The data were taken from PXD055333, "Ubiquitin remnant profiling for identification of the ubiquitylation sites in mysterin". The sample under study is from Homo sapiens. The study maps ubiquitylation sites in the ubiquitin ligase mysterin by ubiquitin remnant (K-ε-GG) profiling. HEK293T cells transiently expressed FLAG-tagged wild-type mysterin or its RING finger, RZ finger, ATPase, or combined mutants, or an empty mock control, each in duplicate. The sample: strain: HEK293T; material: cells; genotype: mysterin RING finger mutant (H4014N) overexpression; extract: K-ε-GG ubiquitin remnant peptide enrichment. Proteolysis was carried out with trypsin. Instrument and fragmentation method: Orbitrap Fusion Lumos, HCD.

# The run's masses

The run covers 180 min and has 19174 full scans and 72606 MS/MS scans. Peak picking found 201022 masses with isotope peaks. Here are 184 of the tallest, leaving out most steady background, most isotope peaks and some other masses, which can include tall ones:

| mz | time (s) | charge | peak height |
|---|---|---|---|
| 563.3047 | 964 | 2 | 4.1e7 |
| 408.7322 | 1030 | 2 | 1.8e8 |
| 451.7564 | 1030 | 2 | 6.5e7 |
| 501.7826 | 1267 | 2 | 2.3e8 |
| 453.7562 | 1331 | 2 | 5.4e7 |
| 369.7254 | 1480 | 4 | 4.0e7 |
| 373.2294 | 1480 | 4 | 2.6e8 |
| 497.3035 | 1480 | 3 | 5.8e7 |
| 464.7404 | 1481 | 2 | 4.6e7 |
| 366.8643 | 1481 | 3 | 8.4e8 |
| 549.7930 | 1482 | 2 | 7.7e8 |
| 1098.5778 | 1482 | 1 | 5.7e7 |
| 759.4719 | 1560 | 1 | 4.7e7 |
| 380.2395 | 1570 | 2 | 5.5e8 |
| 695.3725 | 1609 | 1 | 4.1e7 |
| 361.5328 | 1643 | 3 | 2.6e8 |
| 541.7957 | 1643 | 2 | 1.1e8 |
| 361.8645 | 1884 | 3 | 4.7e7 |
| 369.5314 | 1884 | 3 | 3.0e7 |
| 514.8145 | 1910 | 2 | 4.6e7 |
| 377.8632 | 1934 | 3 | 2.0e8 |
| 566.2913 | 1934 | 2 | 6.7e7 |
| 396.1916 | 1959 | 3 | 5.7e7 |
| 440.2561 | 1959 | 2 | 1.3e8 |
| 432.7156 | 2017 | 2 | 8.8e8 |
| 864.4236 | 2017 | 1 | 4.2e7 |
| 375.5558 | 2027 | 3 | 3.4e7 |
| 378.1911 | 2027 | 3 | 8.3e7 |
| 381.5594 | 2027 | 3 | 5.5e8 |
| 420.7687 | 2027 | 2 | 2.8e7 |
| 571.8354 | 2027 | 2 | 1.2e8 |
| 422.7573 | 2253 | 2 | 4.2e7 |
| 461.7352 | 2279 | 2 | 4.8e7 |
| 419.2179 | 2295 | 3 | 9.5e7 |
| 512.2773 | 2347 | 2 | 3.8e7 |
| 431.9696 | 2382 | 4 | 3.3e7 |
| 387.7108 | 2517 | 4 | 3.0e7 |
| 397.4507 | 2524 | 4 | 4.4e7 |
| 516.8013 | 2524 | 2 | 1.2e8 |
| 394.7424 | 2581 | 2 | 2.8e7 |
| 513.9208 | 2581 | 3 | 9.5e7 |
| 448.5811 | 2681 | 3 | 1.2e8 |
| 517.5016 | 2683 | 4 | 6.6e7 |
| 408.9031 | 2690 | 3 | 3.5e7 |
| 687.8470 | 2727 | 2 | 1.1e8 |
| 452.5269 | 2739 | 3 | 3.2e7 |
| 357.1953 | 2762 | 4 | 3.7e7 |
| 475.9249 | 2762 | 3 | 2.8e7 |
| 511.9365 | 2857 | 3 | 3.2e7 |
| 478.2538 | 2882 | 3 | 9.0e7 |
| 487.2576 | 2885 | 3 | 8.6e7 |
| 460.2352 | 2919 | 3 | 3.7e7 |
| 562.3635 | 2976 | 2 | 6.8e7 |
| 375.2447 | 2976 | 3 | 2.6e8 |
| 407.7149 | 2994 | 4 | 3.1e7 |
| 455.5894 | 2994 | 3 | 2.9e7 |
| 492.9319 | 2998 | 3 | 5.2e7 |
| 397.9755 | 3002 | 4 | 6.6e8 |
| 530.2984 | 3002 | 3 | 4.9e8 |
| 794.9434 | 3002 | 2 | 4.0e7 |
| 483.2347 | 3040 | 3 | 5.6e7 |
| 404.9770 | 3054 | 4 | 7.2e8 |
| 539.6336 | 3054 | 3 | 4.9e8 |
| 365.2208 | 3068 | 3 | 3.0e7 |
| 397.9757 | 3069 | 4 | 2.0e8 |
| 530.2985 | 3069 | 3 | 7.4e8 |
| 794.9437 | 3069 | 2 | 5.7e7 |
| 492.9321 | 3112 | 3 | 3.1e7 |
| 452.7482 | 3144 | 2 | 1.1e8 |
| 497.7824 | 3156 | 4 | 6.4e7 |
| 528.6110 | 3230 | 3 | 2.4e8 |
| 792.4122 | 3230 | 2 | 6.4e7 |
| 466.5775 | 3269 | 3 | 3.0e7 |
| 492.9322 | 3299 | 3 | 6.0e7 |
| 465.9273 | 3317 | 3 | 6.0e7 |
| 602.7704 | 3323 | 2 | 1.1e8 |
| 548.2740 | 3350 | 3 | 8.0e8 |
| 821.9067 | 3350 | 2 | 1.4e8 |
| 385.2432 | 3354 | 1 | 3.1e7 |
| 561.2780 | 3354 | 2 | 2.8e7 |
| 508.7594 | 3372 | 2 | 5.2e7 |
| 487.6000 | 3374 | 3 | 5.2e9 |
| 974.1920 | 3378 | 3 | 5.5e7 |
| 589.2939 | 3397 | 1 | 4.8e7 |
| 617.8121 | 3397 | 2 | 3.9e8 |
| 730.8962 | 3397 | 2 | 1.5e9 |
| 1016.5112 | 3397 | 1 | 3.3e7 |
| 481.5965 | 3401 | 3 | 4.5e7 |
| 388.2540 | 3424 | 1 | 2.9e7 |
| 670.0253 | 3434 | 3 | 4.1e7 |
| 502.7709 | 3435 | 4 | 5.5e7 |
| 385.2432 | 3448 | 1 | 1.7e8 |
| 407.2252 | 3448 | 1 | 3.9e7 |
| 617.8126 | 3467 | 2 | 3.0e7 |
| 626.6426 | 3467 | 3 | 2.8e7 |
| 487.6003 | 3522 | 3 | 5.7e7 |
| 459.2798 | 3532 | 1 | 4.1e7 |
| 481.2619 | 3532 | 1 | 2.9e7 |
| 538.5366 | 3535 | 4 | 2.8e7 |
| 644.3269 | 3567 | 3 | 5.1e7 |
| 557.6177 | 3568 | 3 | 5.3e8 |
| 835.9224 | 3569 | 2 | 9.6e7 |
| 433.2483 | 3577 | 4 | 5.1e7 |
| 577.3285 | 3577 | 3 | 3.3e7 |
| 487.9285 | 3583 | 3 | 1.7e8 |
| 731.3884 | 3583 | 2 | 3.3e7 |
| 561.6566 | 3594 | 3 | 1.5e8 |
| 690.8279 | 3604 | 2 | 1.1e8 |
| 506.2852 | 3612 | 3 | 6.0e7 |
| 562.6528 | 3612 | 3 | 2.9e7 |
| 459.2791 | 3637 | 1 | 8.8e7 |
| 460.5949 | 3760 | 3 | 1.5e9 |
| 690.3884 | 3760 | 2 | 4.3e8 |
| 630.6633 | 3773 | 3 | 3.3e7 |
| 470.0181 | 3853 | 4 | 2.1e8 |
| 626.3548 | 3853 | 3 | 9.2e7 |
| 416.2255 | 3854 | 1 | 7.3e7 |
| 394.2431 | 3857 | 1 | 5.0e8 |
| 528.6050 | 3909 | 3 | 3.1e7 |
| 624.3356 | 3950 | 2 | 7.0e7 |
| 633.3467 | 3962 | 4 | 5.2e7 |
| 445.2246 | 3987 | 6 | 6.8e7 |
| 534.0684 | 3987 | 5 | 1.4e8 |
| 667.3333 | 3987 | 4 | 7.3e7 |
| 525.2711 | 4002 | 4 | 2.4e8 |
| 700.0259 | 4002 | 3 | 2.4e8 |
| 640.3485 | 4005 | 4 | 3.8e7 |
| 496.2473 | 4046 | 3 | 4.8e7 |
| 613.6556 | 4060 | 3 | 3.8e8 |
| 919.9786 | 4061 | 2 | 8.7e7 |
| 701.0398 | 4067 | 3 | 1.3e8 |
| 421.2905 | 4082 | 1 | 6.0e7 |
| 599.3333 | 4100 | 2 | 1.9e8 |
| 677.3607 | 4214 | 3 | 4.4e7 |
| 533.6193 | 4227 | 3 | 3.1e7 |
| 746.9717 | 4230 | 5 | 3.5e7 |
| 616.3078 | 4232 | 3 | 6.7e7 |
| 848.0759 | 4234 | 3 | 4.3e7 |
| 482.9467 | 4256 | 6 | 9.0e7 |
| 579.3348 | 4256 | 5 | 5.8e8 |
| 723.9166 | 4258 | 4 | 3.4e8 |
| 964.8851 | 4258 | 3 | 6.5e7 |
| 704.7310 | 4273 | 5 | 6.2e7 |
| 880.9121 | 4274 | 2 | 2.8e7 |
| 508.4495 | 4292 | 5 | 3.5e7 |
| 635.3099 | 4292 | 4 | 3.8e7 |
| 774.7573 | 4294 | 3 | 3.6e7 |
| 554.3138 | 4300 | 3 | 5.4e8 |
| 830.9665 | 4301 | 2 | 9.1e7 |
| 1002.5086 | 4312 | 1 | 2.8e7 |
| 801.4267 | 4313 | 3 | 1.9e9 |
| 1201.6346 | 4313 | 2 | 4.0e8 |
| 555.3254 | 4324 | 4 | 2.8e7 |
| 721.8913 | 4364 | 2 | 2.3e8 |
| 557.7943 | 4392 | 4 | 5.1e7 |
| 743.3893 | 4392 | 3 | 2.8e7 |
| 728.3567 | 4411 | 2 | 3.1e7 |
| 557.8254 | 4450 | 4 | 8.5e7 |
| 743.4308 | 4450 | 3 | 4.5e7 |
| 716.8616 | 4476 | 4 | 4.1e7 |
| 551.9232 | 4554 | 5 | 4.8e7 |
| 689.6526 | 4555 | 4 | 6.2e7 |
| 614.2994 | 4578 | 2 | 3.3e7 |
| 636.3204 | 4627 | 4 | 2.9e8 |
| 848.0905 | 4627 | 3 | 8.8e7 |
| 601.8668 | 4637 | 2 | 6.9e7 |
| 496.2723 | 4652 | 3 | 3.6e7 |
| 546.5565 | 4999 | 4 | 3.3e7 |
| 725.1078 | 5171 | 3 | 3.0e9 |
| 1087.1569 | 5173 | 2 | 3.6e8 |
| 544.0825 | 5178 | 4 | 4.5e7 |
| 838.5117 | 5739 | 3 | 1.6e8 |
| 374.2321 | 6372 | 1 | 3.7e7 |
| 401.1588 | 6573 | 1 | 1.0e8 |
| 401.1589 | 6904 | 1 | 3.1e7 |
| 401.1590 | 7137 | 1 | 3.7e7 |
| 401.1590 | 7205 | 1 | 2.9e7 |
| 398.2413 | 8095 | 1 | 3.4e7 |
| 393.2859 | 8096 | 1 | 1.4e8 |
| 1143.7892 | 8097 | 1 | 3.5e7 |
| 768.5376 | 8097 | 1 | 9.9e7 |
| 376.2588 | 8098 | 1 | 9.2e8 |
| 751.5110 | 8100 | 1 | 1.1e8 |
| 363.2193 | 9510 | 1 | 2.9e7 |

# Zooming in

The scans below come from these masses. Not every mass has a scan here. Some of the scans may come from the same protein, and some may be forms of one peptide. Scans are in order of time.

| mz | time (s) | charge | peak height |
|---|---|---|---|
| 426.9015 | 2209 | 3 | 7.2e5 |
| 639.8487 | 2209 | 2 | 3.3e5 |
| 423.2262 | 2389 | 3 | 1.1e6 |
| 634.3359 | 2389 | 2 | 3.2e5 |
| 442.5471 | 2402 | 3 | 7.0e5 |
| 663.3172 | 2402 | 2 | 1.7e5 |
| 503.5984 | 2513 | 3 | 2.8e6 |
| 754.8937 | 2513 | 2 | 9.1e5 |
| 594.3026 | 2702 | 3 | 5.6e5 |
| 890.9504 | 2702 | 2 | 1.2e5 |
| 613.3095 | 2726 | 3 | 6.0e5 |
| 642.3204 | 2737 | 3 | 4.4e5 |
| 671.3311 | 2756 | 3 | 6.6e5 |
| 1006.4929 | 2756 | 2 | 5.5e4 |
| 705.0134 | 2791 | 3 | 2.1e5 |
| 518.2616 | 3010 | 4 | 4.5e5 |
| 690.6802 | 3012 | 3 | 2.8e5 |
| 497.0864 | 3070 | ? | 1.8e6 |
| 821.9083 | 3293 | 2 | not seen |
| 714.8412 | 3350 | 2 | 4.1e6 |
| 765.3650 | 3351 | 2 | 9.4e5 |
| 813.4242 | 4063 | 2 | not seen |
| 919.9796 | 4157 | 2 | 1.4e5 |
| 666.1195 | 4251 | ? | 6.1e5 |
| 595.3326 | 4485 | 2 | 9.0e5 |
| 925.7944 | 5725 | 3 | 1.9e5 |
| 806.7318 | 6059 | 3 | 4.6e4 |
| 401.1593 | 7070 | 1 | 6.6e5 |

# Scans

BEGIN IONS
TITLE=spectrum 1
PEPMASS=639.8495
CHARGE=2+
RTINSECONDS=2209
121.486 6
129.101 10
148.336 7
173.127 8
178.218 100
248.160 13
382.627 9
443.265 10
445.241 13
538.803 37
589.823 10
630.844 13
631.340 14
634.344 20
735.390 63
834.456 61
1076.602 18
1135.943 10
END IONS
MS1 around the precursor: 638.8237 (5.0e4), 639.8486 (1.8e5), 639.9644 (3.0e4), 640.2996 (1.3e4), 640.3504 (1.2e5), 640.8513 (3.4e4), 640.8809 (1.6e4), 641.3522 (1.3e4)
Top hit: TTK[+114.0429]VTGSLETK, 0.99
Protein: Non-selective voltage-gated ion channel VDAC1 (VDAC1, P21796)
Matched peaks: 129.101 -> y1-H2O, 248.160 -> y2, 443.265 -> int. TK[+114.0429]V, 445.241 -> b3, 538.803 -> y9++, 630.844 -> p-H2O++, 631.340 -> p-NH3++, 634.344 -> y6, 735.390 -> y7, 834.456 -> y8, 1076.602 -> y9

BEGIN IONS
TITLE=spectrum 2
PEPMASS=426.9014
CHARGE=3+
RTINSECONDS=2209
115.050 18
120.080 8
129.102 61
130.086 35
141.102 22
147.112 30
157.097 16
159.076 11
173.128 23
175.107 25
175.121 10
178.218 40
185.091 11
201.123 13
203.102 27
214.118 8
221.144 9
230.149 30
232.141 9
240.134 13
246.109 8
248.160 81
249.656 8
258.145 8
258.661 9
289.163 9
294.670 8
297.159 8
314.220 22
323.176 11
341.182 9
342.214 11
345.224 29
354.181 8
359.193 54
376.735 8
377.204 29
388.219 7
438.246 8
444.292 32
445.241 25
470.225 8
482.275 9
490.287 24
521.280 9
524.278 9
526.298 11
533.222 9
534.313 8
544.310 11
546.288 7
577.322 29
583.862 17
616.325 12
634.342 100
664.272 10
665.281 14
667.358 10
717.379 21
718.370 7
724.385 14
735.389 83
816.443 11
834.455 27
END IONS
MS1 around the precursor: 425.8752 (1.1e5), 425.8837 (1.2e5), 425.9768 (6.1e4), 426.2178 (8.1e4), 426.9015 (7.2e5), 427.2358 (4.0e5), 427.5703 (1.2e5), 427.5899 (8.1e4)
The same neutral mass as scan 1, in a different charge state and at about the same time. Shared peaks include that scan's b3, y2, y6, y7 and y8.
Top hit: TTK[+114.0429]VTGSLETK, 0.99
Protein: Non-selective voltage-gated ion channel VDAC1 (VDAC1, P21796)
Matched peaks: 129.102 -> y1-H2O, 130.086 -> y1-NH3, 147.112 -> y1, 159.076 -> int. TG, 173.128 -> int. VT-CO, 175.107 -> a2, 185.091 -> b2-H2O, 201.123 -> int. VT, 203.102 -> b2, 214.118 -> b3-H2O++, 230.149 -> y2-H2O, 240.134 -> int. VTG-H2O, 246.109 -> int. TGS, 248.160 -> y2, 258.145 -> int. VTG, 289.163 -> y5++, 314.220 -> int. K[+114.0429]V-CO, 342.214 -> int. K[+114.0429]V, 359.193 -> y3-H2O, 377.204 -> y3, 445.241 -> b3, 490.287 -> y4, 526.298 -> b4-H2O, 544.310 -> b4, 577.322 -> y5, 616.325 -> y6-H2O, 634.342 -> y6, 717.379 -> y7-H2O, 718.370 -> y7-NH3, 735.389 -> y7, 816.443 -> y8-H2O, 834.455 -> y8

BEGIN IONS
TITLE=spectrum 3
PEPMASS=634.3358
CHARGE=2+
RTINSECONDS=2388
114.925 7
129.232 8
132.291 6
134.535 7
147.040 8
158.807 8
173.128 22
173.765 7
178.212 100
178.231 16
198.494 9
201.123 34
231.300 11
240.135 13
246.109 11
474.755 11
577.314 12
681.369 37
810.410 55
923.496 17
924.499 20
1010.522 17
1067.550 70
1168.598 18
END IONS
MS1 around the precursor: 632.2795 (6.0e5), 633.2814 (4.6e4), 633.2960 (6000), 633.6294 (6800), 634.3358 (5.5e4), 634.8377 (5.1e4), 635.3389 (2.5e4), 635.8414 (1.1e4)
Top hit: VTGSLETK[+114.0429]YR, 0.99
Protein: Non-selective voltage-gated ion channel VDAC1 (VDAC1, P21796)
Matched peaks: 173.128 -> a2, 201.123 -> b2, 240.135 -> b3-H2O, 246.109 -> int. TGS, 681.369 -> y4, 810.410 -> y5, 923.496 -> y6, 1010.522 -> y7, 1067.550 -> y8, 1168.598 -> y9

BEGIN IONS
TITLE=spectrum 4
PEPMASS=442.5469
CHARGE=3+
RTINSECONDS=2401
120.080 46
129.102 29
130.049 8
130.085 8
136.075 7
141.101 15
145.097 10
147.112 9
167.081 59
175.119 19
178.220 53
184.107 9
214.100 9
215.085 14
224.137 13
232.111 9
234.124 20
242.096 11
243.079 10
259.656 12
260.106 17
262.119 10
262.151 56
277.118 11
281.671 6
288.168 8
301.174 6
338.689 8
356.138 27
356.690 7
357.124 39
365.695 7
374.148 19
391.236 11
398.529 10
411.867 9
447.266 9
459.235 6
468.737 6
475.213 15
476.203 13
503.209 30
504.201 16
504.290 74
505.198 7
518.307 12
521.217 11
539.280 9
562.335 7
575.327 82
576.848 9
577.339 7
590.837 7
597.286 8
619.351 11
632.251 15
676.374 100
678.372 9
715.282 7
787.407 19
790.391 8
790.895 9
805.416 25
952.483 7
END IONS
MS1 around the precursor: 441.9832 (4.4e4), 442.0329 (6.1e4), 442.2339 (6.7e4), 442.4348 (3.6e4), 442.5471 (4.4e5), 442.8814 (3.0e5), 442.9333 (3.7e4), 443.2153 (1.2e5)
Top hit: QMNFETAK[+114.0429]SR, 0.99
Protein: Non-selective voltage-gated ion channel VDAC1 (VDAC1, P21796)
Matched peaks: 120.080 -> imm F, 175.119 -> y1, 232.111 -> a2, 234.124 -> int. NF-CO, 242.096 -> b2-H2O, 243.079 -> b2-NH3, 260.106 -> b2, 262.119 -> int. NF, 262.151 -> y2, 277.118 -> int. FE, 288.168 -> y4++, 338.689 -> y5++, 356.138 -> b3-H2O, 357.124 -> b3-NH3, 374.148 -> b3, 503.209 -> b4-H2O, 504.290 -> y3, 521.217 -> b4, 575.327 -> y4, 632.251 -> b5-H2O, 676.374 -> y5, 787.407 -> y6-H2O, 805.416 -> y6, 952.483 -> y7

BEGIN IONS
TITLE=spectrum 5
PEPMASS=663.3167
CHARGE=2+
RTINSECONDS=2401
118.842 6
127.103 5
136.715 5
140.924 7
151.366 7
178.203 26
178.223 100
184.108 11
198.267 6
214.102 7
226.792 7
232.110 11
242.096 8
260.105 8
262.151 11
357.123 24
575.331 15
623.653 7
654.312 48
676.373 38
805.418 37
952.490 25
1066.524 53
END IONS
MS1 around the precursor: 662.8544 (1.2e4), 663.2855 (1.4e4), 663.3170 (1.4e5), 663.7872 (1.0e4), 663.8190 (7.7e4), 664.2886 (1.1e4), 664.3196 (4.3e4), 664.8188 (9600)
The same neutral mass as scan 4, at another charge and at about the same time. Recurring here: that scan's b2, y2, y4, y5, y6 and y7.
Top hit: QMNFETAK[+114.0429]SR, 0.99
Protein: Non-selective voltage-gated ion channel VDAC1 (VDAC1, P21796)
Matched peaks: 232.110 -> a2, 242.096 -> b2-H2O, 260.105 -> b2, 262.151 -> y2, 357.123 -> b3-NH3, 575.331 -> y4, 654.312 -> p-H2O++, 676.373 -> y5, 805.418 -> y6, 952.490 -> y7, 1066.524 -> y8

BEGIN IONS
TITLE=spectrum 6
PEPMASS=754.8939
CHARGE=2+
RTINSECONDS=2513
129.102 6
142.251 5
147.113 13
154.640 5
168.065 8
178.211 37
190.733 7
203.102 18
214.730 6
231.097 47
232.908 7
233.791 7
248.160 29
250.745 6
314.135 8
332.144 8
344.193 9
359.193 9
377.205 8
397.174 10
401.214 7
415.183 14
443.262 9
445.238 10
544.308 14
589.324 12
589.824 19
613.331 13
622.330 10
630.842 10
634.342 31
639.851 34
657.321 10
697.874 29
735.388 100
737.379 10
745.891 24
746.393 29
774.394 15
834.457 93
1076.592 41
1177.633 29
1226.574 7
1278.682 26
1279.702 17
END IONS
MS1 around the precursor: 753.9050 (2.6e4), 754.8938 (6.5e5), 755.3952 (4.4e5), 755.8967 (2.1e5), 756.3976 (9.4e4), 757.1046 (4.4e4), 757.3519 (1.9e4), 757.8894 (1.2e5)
Relative to scan 1, the neutral mass is about 230.09 Da heavier. Recurring here: that scan's y2, y6, y7, y8 and y9.
Top hit: TETTK[+114.0429]VTGSLETK, 0.99
Protein: Non-selective voltage-gated ion channel VDAC1 (VDAC1, P21796)
Matched peaks: 129.102 -> y1-H2O, 147.113 -> y1, 203.102 -> a2, 231.097 -> b2, 248.160 -> y2, 314.135 -> b3-H2O, 332.144 -> b3, 344.193 -> int. TK[+114.0429], 359.193 -> y3-H2O, 377.205 -> y3, 415.183 -> b4-H2O, 443.262 -> int. TK[+114.0429]V, 445.238 -> int. TTK[+114.0429], 544.308 -> int. TTK[+114.0429]V, 589.324 -> y10++, 630.842 -> y11-H2O++, 634.342 -> y6, 639.851 -> y11++, 657.321 -> b5-H2O, 735.388 -> y7, 745.891 -> p-H2O++, 746.393 -> p-H2O++ isotope, 774.394 -> b6, 834.457 -> y8, 1076.592 -> y9, 1177.633 -> y10, 1278.682 -> y11

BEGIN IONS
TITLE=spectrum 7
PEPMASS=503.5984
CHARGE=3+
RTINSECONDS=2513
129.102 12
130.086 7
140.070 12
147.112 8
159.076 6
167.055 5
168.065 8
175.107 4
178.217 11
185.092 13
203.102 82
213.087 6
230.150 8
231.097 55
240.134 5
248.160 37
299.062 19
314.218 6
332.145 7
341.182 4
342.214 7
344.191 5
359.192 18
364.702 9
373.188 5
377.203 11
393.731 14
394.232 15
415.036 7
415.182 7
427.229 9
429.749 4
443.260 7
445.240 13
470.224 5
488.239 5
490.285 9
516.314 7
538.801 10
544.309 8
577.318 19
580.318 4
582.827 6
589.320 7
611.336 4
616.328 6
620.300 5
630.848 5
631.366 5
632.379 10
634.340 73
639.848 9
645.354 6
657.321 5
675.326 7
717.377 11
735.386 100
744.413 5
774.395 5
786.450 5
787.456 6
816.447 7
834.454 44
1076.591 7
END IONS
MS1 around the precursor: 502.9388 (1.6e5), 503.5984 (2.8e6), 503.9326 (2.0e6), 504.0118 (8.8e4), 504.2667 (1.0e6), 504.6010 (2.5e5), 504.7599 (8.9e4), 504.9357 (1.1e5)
The same neutral mass as scan 6, in a different charge state and at about the same time. Recurring here: scan 6's y2, y3, y6, y7, y8, y9, y10++ and y11++.
Top hit: TETTK[+114.0429]VTGSLETK, 0.99
Protein: Non-selective voltage-gated ion channel VDAC1 (VDAC1, P21796)
Matched peaks: 129.102 -> y1-H2O, 130.086 -> y1-NH3, 147.112 -> y1, 159.076 -> int. TG, 203.102 -> a2, 213.087 -> b2-H2O, 230.150 -> y2-H2O, 231.097 -> b2, 248.160 -> y2, 314.218 -> int. K[+114.0429]V-CO, 332.145 -> b3, 342.214 -> int. K[+114.0429]V, 344.191 -> int. TK[+114.0429], 359.192 -> y3-H2O, 377.203 -> y3, 415.182 -> b4-H2O, 427.229 -> int. TTK[+114.0429]-H2O, 443.260 -> int. TK[+114.0429]V, 445.240 -> int. TTK[+114.0429], 490.285 -> y4, 538.801 -> y9++, 544.309 -> int. TTK[+114.0429]V, 577.318 -> y5, 580.318 -> y10-H2O++, 589.320 -> y10++, 616.328 -> y6-H2O, 630.848 -> y11-H2O++, 634.340 -> y6, 639.848 -> y11++, 657.321 -> b5-H2O, 675.326 -> b5, 717.377 -> y7-H2O, 735.386 -> y7, 774.395 -> b6, 816.447 -> y8-H2O, 834.454 -> y8, 1076.591 -> y9

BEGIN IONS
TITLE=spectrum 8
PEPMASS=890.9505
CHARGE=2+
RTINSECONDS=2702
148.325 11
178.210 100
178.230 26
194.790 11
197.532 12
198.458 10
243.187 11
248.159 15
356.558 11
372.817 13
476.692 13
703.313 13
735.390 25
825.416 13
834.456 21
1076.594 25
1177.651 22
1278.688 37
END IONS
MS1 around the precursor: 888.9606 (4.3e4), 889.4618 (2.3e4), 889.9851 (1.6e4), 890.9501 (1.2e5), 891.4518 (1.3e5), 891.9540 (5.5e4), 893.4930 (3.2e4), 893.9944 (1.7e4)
Relative to scan 7, the neutral mass is about 272.11 Da heavier. Shared peaks include scan 7's y2, y7, y8 and y9.
Top hit: SANTETTK[+114.0429]VTGSLETK, 0.90
Protein: Non-selective voltage-gated ion channel VDAC1 (VDAC1, P21796)
Matched peaks: 248.159 -> y2, 735.390 -> y7, 834.456 -> y8, 1076.594 -> y9, 1177.651 -> y10, 1278.688 -> y11

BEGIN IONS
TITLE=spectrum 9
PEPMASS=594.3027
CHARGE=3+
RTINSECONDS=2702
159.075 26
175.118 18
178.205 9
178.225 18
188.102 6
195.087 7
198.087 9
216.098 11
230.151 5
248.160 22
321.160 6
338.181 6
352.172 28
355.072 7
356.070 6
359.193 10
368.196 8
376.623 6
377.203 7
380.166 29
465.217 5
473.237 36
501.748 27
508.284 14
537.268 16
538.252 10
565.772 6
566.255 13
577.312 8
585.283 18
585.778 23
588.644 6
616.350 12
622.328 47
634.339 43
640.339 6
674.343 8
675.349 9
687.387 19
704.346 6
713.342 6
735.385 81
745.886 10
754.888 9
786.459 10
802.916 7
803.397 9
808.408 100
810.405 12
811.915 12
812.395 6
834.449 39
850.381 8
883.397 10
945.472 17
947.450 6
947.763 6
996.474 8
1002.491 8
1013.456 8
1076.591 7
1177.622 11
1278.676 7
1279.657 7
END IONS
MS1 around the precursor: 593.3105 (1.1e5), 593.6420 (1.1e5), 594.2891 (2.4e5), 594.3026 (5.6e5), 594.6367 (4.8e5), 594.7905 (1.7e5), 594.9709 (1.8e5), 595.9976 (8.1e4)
The same neutral mass as scan 8, at another charge and at about the same time. Recurring here: that scan's y2, y7, y8, y9 and y11.
Top hit: SANTETTK[+114.0429]VTGSLETK, 0.99
Protein: Non-selective voltage-gated ion channel VDAC1 (VDAC1, P21796)
Matched peaks: 159.075 -> b2, 230.151 -> y2-H2O, 248.160 -> y2, 359.193 -> y3-H2O, 368.196 -> y7++, 377.203 -> y3, 465.217 -> b8-H2O++, 565.772 -> b10-NH3++, 577.312 -> y5, 634.339 -> y6, 735.385 -> y7, 745.886 -> y13-H2O++, 754.888 -> y13++, 802.916 -> y14-H2O++, 803.397 -> y14-NH3++, 811.915 -> y14++, 834.449 -> y8, 947.450 -> b8, 1076.591 -> y9, 1177.622 -> y10, 1278.676 -> y11

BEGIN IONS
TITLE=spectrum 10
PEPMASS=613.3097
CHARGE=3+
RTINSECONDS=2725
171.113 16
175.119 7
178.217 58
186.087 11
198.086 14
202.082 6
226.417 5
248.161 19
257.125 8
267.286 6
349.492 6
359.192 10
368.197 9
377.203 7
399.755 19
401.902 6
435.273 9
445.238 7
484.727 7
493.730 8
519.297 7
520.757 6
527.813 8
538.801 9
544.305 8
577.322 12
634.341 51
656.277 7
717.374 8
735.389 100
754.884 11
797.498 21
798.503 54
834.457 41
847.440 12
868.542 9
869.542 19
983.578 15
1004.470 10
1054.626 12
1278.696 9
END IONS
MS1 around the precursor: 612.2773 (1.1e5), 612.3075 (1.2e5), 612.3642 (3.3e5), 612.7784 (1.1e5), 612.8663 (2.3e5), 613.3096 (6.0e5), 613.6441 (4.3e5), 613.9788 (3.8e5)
Relative to scan 8, this peptide measures about 57.02 Da heavier. Recurring here: scan 8's y2, y7, y8 and y11.
Top hit: GSANTETTK[+114.0429]VTGSLETK, 0.99
Protein: Non-selective voltage-gated ion channel VDAC1 (VDAC1, P21796)
Matched peaks: 186.087 -> int. AN, 198.086 -> b3-H2O, 248.161 -> y2, 359.192 -> y3-H2O, 368.197 -> y7++, 377.203 -> y3, 445.238 -> int. TTK[+114.0429], 493.730 -> b9-H2O++, 538.801 -> y9++, 577.322 -> y5, 634.341 -> y6, 717.374 -> y7-H2O, 735.389 -> y7, 754.884 -> y13++, 834.457 -> y8, 847.440 -> y15++, 1004.470 -> b9, 1278.696 -> y11

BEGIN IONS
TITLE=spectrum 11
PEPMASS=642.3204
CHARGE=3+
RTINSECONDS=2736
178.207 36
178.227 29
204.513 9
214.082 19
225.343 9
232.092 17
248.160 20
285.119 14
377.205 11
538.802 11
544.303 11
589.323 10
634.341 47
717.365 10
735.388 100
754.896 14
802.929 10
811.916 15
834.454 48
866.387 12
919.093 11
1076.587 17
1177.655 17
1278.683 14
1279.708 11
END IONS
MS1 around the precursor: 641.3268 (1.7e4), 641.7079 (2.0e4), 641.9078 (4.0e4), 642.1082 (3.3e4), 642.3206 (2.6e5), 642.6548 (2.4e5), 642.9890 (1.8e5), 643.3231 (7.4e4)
Relative to scan 10, the neutral mass is about 87.03 Da heavier. Shared peaks include that scan's y2, y3, y6, y7, y8, y9++, y11 and y13++.
Top hit: SGSANTETTK[+114.0429]VTGSLETK, 0.99
Protein: Non-selective voltage-gated ion channel VDAC1 (VDAC1, P21796)
Matched peaks: 214.082 -> b3-H2O, 232.092 -> b3, 248.160 -> y2, 285.119 -> b4-H2O, 377.205 -> y3, 538.802 -> y9++, 589.323 -> y10++, 634.341 -> y6, 717.365 -> y7-H2O, 735.388 -> y7, 754.896 -> y13++, 811.916 -> y14++, 834.454 -> y8, 1076.587 -> y9, 1177.655 -> y10, 1278.683 -> y11

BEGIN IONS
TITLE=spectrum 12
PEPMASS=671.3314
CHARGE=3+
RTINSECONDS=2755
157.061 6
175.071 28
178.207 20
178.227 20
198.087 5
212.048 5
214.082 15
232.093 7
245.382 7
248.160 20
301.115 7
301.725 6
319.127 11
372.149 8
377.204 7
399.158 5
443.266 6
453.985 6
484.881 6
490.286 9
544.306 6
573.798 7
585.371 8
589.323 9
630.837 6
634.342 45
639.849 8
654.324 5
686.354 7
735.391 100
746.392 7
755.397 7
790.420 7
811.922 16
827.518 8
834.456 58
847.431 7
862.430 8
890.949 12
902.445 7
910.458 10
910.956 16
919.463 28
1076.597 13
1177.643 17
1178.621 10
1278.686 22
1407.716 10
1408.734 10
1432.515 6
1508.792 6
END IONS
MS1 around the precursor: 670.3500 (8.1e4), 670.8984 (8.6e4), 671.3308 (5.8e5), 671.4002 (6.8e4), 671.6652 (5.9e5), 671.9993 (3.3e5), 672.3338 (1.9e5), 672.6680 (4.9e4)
Against scan 11, the neutral mass is about 87.03 Da heavier. The peaks in common include scan 11's y6, y7, y8, y9, y10, y10++, y11 and y14++. Shifted by that mass: scan 11's b3 to 319.127 (b4 here).
Top hit: SSGSANTETTK[+114.0429]VTGSLETK, 0.99
Protein: Non-selective voltage-gated ion channel VDAC1 (VDAC1, P21796)
Matched peaks: 157.061 -> b2-H2O, 175.071 -> b2, 214.082 -> b3-H2O, 232.093 -> b3, 248.160 -> y2, 301.115 -> b4-H2O, 319.127 -> b4, 372.149 -> b5-H2O, 377.204 -> y3, 490.286 -> y4, 544.306 -> int. TTK[+114.0429]V, 589.323 -> y10++, 630.837 -> y11-H2O++, 634.342 -> y6, 639.849 -> y11++, 735.391 -> y7, 746.392 -> y13-NH3++, 811.922 -> y14++, 834.456 -> y8, 847.431 -> y15++, 890.949 -> y16++, 910.458 -> y17-H2O++, 910.956 -> y17-NH3++, 919.463 -> y17++, 1076.597 -> y9, 1177.643 -> y10, 1278.686 -> y11, 1407.716 -> y12, 1508.792 -> y13

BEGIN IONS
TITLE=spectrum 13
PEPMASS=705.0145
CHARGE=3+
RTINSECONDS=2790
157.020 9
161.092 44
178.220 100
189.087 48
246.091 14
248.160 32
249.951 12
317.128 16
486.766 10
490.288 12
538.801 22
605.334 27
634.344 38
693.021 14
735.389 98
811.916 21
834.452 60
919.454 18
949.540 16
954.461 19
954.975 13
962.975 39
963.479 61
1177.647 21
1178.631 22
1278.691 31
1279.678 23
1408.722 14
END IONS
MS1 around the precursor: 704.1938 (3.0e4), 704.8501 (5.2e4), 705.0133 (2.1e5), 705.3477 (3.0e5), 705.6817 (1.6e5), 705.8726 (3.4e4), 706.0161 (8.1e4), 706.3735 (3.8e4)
Compared with scan 12, the neutral mass is about 101.05 Da heavier. Recurring here: that scan's y4, y6, y7, y8, y10, y11, y14++ and y17++.
Top hit: TSSGSANTETTK[+114.0429]VTGSLETK, 0.99
Protein: Non-selective voltage-gated ion channel VDAC1 (VDAC1, P21796)
Matched peaks: 161.092 -> a2, 189.087 -> b2, 248.160 -> y2, 490.288 -> y4, 538.801 -> y9++, 634.344 -> y6, 735.389 -> y7, 811.916 -> y14++, 834.452 -> y8, 919.454 -> y17++, 954.461 -> y18-NH3++, 962.975 -> y18++, 963.479 -> y18++ isotope, 1177.647 -> y10, 1278.691 -> y11

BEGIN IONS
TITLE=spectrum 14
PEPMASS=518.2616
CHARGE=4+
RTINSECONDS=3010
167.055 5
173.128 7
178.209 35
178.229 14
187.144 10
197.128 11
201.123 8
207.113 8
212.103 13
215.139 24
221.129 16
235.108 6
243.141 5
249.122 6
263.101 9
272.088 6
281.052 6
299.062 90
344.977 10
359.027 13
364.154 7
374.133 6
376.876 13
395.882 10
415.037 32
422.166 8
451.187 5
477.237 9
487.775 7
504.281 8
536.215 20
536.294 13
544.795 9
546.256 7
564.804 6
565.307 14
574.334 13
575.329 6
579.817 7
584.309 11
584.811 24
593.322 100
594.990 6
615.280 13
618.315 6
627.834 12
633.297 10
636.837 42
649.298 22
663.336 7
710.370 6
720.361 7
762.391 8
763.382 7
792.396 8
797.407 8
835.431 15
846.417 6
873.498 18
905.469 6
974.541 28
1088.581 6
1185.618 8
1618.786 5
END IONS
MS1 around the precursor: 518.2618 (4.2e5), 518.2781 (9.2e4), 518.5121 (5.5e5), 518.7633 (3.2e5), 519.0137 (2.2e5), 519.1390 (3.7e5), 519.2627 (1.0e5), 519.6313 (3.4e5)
Top hit: LTFDSSFSPNTGK[+114.0429]K[+114.0429]NAK, 0.35 / another sequence or form, 0.65
Protein: Non-selective voltage-gated ion channel VDAC1 (VDAC1, P21796), if the peptide is right
Matched peaks: 187.144 -> a2, 197.128 -> b2-H2O, 201.123 -> y2-NH3, 207.113 -> int. SF-CO, 212.103 -> int. PN, 215.139 -> b2, 221.129 -> int. TF-CO, 235.108 -> int. SF, 249.122 -> int. TF, 263.101 -> int. FD, 364.154 -> int. TFD, 395.882 -> y9+++, 477.237 -> b4, 487.775 -> y7++, 544.795 -> y8++, 546.256 -> b5-H2O, 574.334 -> y4, 584.309 -> y9-H2O++, 584.811 -> y9-NH3++, 593.322 -> y9++, 627.834 -> y10-H2O++, 633.297 -> b6-H2O, 636.837 -> y10++, 710.370 -> y11++, 797.407 -> y13++, 846.417 -> y14-NH3++, 873.498 -> y6, 974.541 -> y7, 1088.581 -> y8, 1185.618 -> y9

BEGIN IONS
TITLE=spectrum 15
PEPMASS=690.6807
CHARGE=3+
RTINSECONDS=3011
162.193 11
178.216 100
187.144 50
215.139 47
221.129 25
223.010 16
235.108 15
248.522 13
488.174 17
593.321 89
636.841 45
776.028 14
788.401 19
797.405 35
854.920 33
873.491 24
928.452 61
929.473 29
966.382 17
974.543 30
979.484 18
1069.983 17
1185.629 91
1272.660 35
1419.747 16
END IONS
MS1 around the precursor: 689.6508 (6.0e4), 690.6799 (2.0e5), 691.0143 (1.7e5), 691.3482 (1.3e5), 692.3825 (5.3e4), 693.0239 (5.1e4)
Top hit: unassigned

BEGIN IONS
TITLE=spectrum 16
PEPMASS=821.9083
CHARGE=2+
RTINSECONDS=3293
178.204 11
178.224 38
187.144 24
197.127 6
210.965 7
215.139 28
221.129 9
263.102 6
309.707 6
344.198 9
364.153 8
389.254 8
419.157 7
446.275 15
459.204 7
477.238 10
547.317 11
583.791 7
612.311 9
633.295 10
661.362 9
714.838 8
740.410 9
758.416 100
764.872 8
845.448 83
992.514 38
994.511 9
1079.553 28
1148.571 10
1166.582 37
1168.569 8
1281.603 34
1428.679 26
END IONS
Top hit: LTFDSSFSPNTGK[+114.0429]K, 0.99
Protein: Non-selective voltage-gated ion channel VDAC1 (VDAC1, P21796)
Matched peaks: 187.144 -> a2, 197.127 -> b2-H2O, 215.139 -> b2, 263.102 -> int. FD, 344.198 -> b3-H2O, 364.153 -> int. TFD, 389.254 -> y2, 446.275 -> y3, 477.238 -> b4, 547.317 -> y4, 583.791 -> y10++, 612.311 -> int. PNTGK[+114.0429], 633.295 -> b6-H2O, 661.362 -> y5, 714.838 -> y12++, 740.410 -> y6-H2O, 758.416 -> y6, 845.448 -> y7, 992.514 -> y8, 1079.553 -> y9, 1148.571 -> y10-H2O, 1166.582 -> y10, 1281.603 -> y11, 1428.679 -> y12

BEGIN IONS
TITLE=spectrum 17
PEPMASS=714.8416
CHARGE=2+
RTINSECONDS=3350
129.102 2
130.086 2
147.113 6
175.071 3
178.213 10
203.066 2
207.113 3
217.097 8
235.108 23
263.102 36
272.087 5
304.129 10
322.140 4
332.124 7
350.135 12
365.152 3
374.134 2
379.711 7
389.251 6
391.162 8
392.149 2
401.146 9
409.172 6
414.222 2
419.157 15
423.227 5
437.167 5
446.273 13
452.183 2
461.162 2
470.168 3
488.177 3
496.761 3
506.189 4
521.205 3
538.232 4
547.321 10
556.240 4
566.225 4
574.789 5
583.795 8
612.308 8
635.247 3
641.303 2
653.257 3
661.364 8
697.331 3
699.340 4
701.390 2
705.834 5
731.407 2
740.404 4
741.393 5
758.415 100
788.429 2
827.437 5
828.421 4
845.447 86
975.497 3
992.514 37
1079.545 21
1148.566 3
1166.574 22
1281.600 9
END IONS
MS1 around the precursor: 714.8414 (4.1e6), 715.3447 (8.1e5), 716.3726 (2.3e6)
Relative to scan 16, this peptide measures about 214.13 Da lighter. Recurring here: that scan's y5, y6, y7, y8, y9, y10, y10++ and y11. Moved by the same mass: scan 16's b4 to 263.102 (b2 here).
Top hit: FDSSFSPNTGK[+114.0429]K, 0.99
Protein: Non-selective voltage-gated ion channel VDAC1 (VDAC1, P21796)
Matched peaks: 129.102 -> y1-H2O, 130.086 -> y1-NH3, 147.113 -> y1, 175.071 -> int. SS, 203.066 -> int. DS, 235.108 -> a2, 263.102 -> b2, 322.140 -> a3, 332.124 -> b3-H2O, 350.135 -> b3, 379.711 -> y6++, 389.251 -> y2, 409.172 -> a4, 414.222 -> y7-H2O++, 419.157 -> b4-H2O, 423.227 -> y7++, 437.167 -> b4, 446.273 -> y3, 496.761 -> y8++, 547.321 -> y4, 566.225 -> b5-H2O, 574.789 -> y10-H2O++, 583.795 -> y10++, 612.308 -> int. PNTGK[+114.0429], 641.303 -> y11++, 653.257 -> b6-H2O, 661.364 -> y5, 705.834 -> p-H2O++, 740.404 -> y6-H2O, 741.393 -> y6-NH3, 758.415 -> y6, 827.437 -> y7-H2O, 828.421 -> y7-NH3, 845.447 -> y7, 975.497 -> y8-NH3, 992.514 -> y8, 1079.545 -> y9, 1148.566 -> y10-H2O, 1166.574 -> y10, 1281.600 -> y11

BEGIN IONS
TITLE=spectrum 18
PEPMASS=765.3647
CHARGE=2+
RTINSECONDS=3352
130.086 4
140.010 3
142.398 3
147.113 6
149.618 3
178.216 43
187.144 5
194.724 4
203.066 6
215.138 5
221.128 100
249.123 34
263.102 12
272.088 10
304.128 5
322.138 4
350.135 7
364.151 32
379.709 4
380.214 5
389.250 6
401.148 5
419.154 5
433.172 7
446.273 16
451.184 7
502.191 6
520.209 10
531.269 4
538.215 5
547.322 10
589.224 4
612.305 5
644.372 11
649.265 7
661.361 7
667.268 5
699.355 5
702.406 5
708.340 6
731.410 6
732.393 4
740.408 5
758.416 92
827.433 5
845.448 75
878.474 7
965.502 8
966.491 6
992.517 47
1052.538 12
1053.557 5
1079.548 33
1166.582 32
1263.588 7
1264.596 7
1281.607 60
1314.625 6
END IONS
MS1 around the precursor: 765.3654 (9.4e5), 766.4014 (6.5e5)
Relative to scan 17, the neutral mass is about 101.05 Da heavier. The two peak together, so the shorter may have broken off the longer in the ion source. Shared peaks include that scan's y5, y6, y6++, y7, y8, y9, y10 and y11. Moved by the same mass: that scan's b2 to 364.151 (b3 here), b3 to 451.184 (b4 here), b4 to 538.215 (b5 here).
Top hit: TFDSSFSPNTGK[+114.0429]K, 0.99
Protein: Non-selective voltage-gated ion channel VDAC1 (VDAC1, P21796)
Matched peaks: 130.086 -> y1-NH3, 147.113 -> y1, 203.066 -> int. DS, 221.128 -> a2, 249.123 -> b2, 263.102 -> int. FD, 304.128 -> int. SSF-H2O, 322.138 -> int. SSF, 350.135 -> int. FDS, 364.151 -> b3, 379.709 -> y6++, 389.250 -> y2, 433.172 -> b4-H2O, 446.273 -> y3, 451.184 -> b4, 520.209 -> b5-H2O, 531.269 -> y9-H2O++, 538.215 -> b5, 547.322 -> y4, 661.361 -> y5, 667.268 -> b6-H2O, 740.408 -> y6-H2O, 758.416 -> y6, 827.433 -> y7-H2O, 845.448 -> y7, 992.517 -> y8, 1079.548 -> y9, 1166.582 -> y10, 1263.588 -> y11-H2O, 1264.596 -> y11-H2O isotope, 1281.607 -> y11

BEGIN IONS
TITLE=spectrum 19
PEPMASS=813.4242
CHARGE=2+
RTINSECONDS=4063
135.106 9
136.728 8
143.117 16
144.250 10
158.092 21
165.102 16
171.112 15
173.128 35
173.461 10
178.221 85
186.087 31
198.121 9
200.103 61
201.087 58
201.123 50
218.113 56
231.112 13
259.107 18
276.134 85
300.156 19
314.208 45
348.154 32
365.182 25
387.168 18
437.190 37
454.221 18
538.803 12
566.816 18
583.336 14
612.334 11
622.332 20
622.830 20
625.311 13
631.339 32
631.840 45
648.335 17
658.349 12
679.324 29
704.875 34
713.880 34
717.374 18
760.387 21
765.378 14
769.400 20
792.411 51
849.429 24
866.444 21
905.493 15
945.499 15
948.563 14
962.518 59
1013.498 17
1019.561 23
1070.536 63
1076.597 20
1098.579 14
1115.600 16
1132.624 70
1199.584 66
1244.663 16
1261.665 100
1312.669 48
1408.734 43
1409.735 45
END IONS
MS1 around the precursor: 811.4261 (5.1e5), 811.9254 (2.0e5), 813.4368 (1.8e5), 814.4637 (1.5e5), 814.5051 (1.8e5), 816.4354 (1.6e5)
Top hit: NAGGHK[+114.0429]LGLGLEFQA, 0.99
Protein: Non-selective voltage-gated ion channel VDAC1 (VDAC1, P21796)
Matched peaks: 143.117 -> int. LG-CO, 158.092 -> a2, 171.112 -> int. LG, 186.087 -> b2, 200.103 -> y2-H2O, 201.087 -> y2-NH3, 218.113 -> y2, 276.134 -> int. FQ, 300.156 -> int. GLE, 348.154 -> y3-NH3, 365.182 -> y3, 437.190 -> b5, 566.816 -> b11++, 622.332 -> b12-H2O++, 622.830 -> b12-NH3++, 631.339 -> b12++, 631.840 -> b12++ isotope, 679.324 -> b6, 704.875 -> b13++, 760.387 -> y7-NH3, 792.411 -> b7, 849.429 -> b8, 945.499 -> b9-NH3, 962.518 -> b9, 1115.600 -> b11-NH3, 1132.624 -> b11, 1261.665 -> b12, 1408.734 -> b13, 1409.735 -> b13 isotope

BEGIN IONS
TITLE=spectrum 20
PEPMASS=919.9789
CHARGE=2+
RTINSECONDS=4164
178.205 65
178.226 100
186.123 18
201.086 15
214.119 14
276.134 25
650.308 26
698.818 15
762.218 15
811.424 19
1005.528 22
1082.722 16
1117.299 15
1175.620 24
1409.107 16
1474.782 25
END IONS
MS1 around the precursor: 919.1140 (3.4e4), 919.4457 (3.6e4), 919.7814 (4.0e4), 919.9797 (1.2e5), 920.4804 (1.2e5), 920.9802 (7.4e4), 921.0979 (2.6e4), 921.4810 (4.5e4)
Compared with scan 19, the neutral mass is about 213.11 Da heavier. Shifted by that mass, divided by the ion's charge: scan 19's b5 to 650.308 (b7 here), b7 to 1005.528 (b9 here), b9 to 1175.620 (b11 here), b12 to 1474.782 (b14 here), b13++ to 811.424 (b15++ here).
Top hit: NVNAGGHK[+114.0429]LGLGLEFQA, 0.90
Protein: Non-selective voltage-gated ion channel VDAC1 (VDAC1, P21796)
Matched peaks: 186.123 -> a2, 201.086 -> y2-NH3, 214.119 -> b2, 650.308 -> b7, 811.424 -> b15++, 1005.528 -> b9, 1175.620 -> b11, 1474.782 -> b14

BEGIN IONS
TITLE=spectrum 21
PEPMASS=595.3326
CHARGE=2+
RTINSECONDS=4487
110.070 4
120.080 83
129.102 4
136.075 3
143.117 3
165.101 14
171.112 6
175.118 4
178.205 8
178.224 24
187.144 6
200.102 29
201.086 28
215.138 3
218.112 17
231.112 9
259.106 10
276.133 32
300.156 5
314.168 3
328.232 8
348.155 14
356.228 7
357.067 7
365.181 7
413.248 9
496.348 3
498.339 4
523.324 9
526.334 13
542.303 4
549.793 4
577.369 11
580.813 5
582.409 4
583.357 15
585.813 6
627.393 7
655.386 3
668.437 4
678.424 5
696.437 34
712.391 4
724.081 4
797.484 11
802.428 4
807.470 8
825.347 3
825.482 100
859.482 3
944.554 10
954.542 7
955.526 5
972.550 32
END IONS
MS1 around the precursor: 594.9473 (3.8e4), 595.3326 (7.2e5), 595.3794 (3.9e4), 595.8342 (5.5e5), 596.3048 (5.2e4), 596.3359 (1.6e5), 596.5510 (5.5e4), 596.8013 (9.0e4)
Compared with scan 19, this peptide measures about 436.18 Da lighter. Recurring here: scan 19's y2 and y3. Shifted by that mass: that scan's b7 to 356.228 (b2 here), b8 to 413.248 (b3 here), b9 to 526.334 (b4 here), b11 to 696.437 (b6 here), b12 to 825.482 (b7 here).
Top hit: K[+114.0429]LGLGLEFQA, 0.99
Protein: Non-selective voltage-gated ion channel VDAC1 (VDAC1, P21796)
Matched peaks: 120.080 -> imm F, 143.117 -> int. LG-CO, 171.112 -> int. LG, 200.102 -> y2-H2O, 201.086 -> y2-NH3, 218.112 -> y2, 276.133 -> int. FQ, 300.156 -> int. GLE, 328.232 -> a2, 348.155 -> y3-NH3, 356.228 -> b2, 365.181 -> y3, 413.248 -> b3, 498.339 -> a4, 526.334 -> b4, 583.357 -> b5, 678.424 -> b6-H2O, 696.437 -> b6, 797.484 -> a7, 807.470 -> b7-H2O, 825.482 -> b7, 944.554 -> a8, 954.542 -> b8-H2O, 955.526 -> b8-NH3, 972.550 -> b8

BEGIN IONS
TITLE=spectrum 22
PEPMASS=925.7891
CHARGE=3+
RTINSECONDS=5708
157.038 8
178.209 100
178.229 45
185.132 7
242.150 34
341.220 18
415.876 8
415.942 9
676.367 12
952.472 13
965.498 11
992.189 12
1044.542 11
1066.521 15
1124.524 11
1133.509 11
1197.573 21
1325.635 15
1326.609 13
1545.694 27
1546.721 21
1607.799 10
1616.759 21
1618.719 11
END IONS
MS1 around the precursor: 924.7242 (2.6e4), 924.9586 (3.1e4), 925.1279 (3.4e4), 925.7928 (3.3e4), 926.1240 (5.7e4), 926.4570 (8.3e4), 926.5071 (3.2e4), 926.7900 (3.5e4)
Compared with scan 5, the neutral mass is about 1449.73 Da heavier. Shared peaks include that scan's y5, y7 and y8.
Top hit: GALVLGYEGWLAGYQMNFETAK[+114.0429]SR, 0.90
Protein: Non-selective voltage-gated ion channel VDAC1 (VDAC1, P21796)
Matched peaks: 242.150 -> b3, 341.220 -> b4, 676.367 -> y5, 952.472 -> y7, 1066.521 -> y8, 1124.524 -> y18-NH3++, 1197.573 -> y9, 1325.635 -> y10, 1545.694 -> y12, 1616.759 -> y13

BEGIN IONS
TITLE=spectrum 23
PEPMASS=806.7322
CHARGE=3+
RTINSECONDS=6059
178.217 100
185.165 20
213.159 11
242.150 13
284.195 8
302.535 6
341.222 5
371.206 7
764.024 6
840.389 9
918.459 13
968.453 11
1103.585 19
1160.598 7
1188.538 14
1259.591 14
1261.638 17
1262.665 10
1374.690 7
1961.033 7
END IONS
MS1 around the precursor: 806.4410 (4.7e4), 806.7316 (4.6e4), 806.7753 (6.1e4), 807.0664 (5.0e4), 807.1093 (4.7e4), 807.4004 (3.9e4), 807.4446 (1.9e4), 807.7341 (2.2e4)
Compared with scan 22, the neutral mass is about 357.17 Da lighter. The peaks in common include scan 22's b3 and b4. Shifted by that mass: scan 22's y9 to 840.389 (y7 here), y10 to 968.453 (y8 here), y12 to 1188.538 (y10 here), y13 to 1259.591 (y11 here).
Top hit: GALVLGYEGWLAGYQMNFETAK, 0.90
Protein: Non-selective voltage-gated ion channel VDAC1 (VDAC1, P21796)
Matched peaks: 242.150 -> b3, 341.222 -> b4, 371.206 -> int. WLA, 840.389 -> y7, 968.453 -> y8, 1188.538 -> y10, 1259.591 -> y11

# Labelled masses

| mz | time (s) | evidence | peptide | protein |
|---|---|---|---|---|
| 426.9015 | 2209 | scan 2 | TTK[+114.0429]VTGSLETK | VDAC1 |
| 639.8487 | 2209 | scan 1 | TTK[+114.0429]VTGSLETK | VDAC1 |
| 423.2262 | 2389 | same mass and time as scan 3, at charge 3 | VTGSLETK[+114.0429]YR | VDAC1 |
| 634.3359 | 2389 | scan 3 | VTGSLETK[+114.0429]YR | VDAC1 |
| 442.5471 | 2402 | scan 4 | QMNFETAK[+114.0429]SR | VDAC1 |
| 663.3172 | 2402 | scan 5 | QMNFETAK[+114.0429]SR | VDAC1 |
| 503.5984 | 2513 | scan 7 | TETTK[+114.0429]VTGSLETK | VDAC1 |
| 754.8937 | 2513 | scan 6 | TETTK[+114.0429]VTGSLETK | VDAC1 |
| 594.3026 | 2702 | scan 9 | SANTETTK[+114.0429]VTGSLETK | VDAC1 |
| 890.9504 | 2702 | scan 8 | SANTETTK[+114.0429]VTGSLETK | VDAC1 |
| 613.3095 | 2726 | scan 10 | GSANTETTK[+114.0429]VTGSLETK | VDAC1 |
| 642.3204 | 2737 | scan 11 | SGSANTETTK[+114.0429]VTGSLETK | VDAC1 |
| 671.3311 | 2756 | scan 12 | SSGSANTETTK[+114.0429]VTGSLETK | VDAC1 |
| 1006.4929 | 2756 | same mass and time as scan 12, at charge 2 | SSGSANTETTK[+114.0429]VTGSLETK | VDAC1 |
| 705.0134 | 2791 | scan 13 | TSSGSANTETTK[+114.0429]VTGSLETK | VDAC1 |
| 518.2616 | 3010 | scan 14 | LTFDSSFSPNTGK[+114.0429]K[+114.0429]NAK (only a guess) | VDAC1, if the peptide is right |
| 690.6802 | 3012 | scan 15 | unknown | - |
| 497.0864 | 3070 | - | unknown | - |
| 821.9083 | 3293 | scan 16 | LTFDSSFSPNTGK[+114.0429]K | VDAC1 |
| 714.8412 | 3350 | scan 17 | FDSSFSPNTGK[+114.0429]K | VDAC1 |
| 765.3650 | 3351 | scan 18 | TFDSSFSPNTGK[+114.0429]K | VDAC1 |
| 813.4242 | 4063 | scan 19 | NAGGHK[+114.0429]LGLGLEFQA | VDAC1 |
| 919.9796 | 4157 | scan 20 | NVNAGGHK[+114.0429]LGLGLEFQA | VDAC1 |
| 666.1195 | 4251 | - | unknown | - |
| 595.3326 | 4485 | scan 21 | K[+114.0429]LGLGLEFQA | VDAC1 |
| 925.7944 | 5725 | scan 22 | GALVLGYEGWLAGYQMNFETAK[+114.0429]SR | VDAC1 |
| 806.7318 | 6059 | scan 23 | GALVLGYEGWLAGYQMNFETAK | VDAC1 |
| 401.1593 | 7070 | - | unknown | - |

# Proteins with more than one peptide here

- Scans 1, 2, 3, 4, 5, 6, 7, 8, 9, 10, 11, 12, 13, 16, 17, 18, 19, 20, 21, 22 and 23: 17 peptides of Non-selective voltage-gated ion channel VDAC1 (VDAC1, P21796). These scans cover residues 42-63, 97-110, 140-163 and 267-283 of its 283 residues. Scan 14 may belong here too.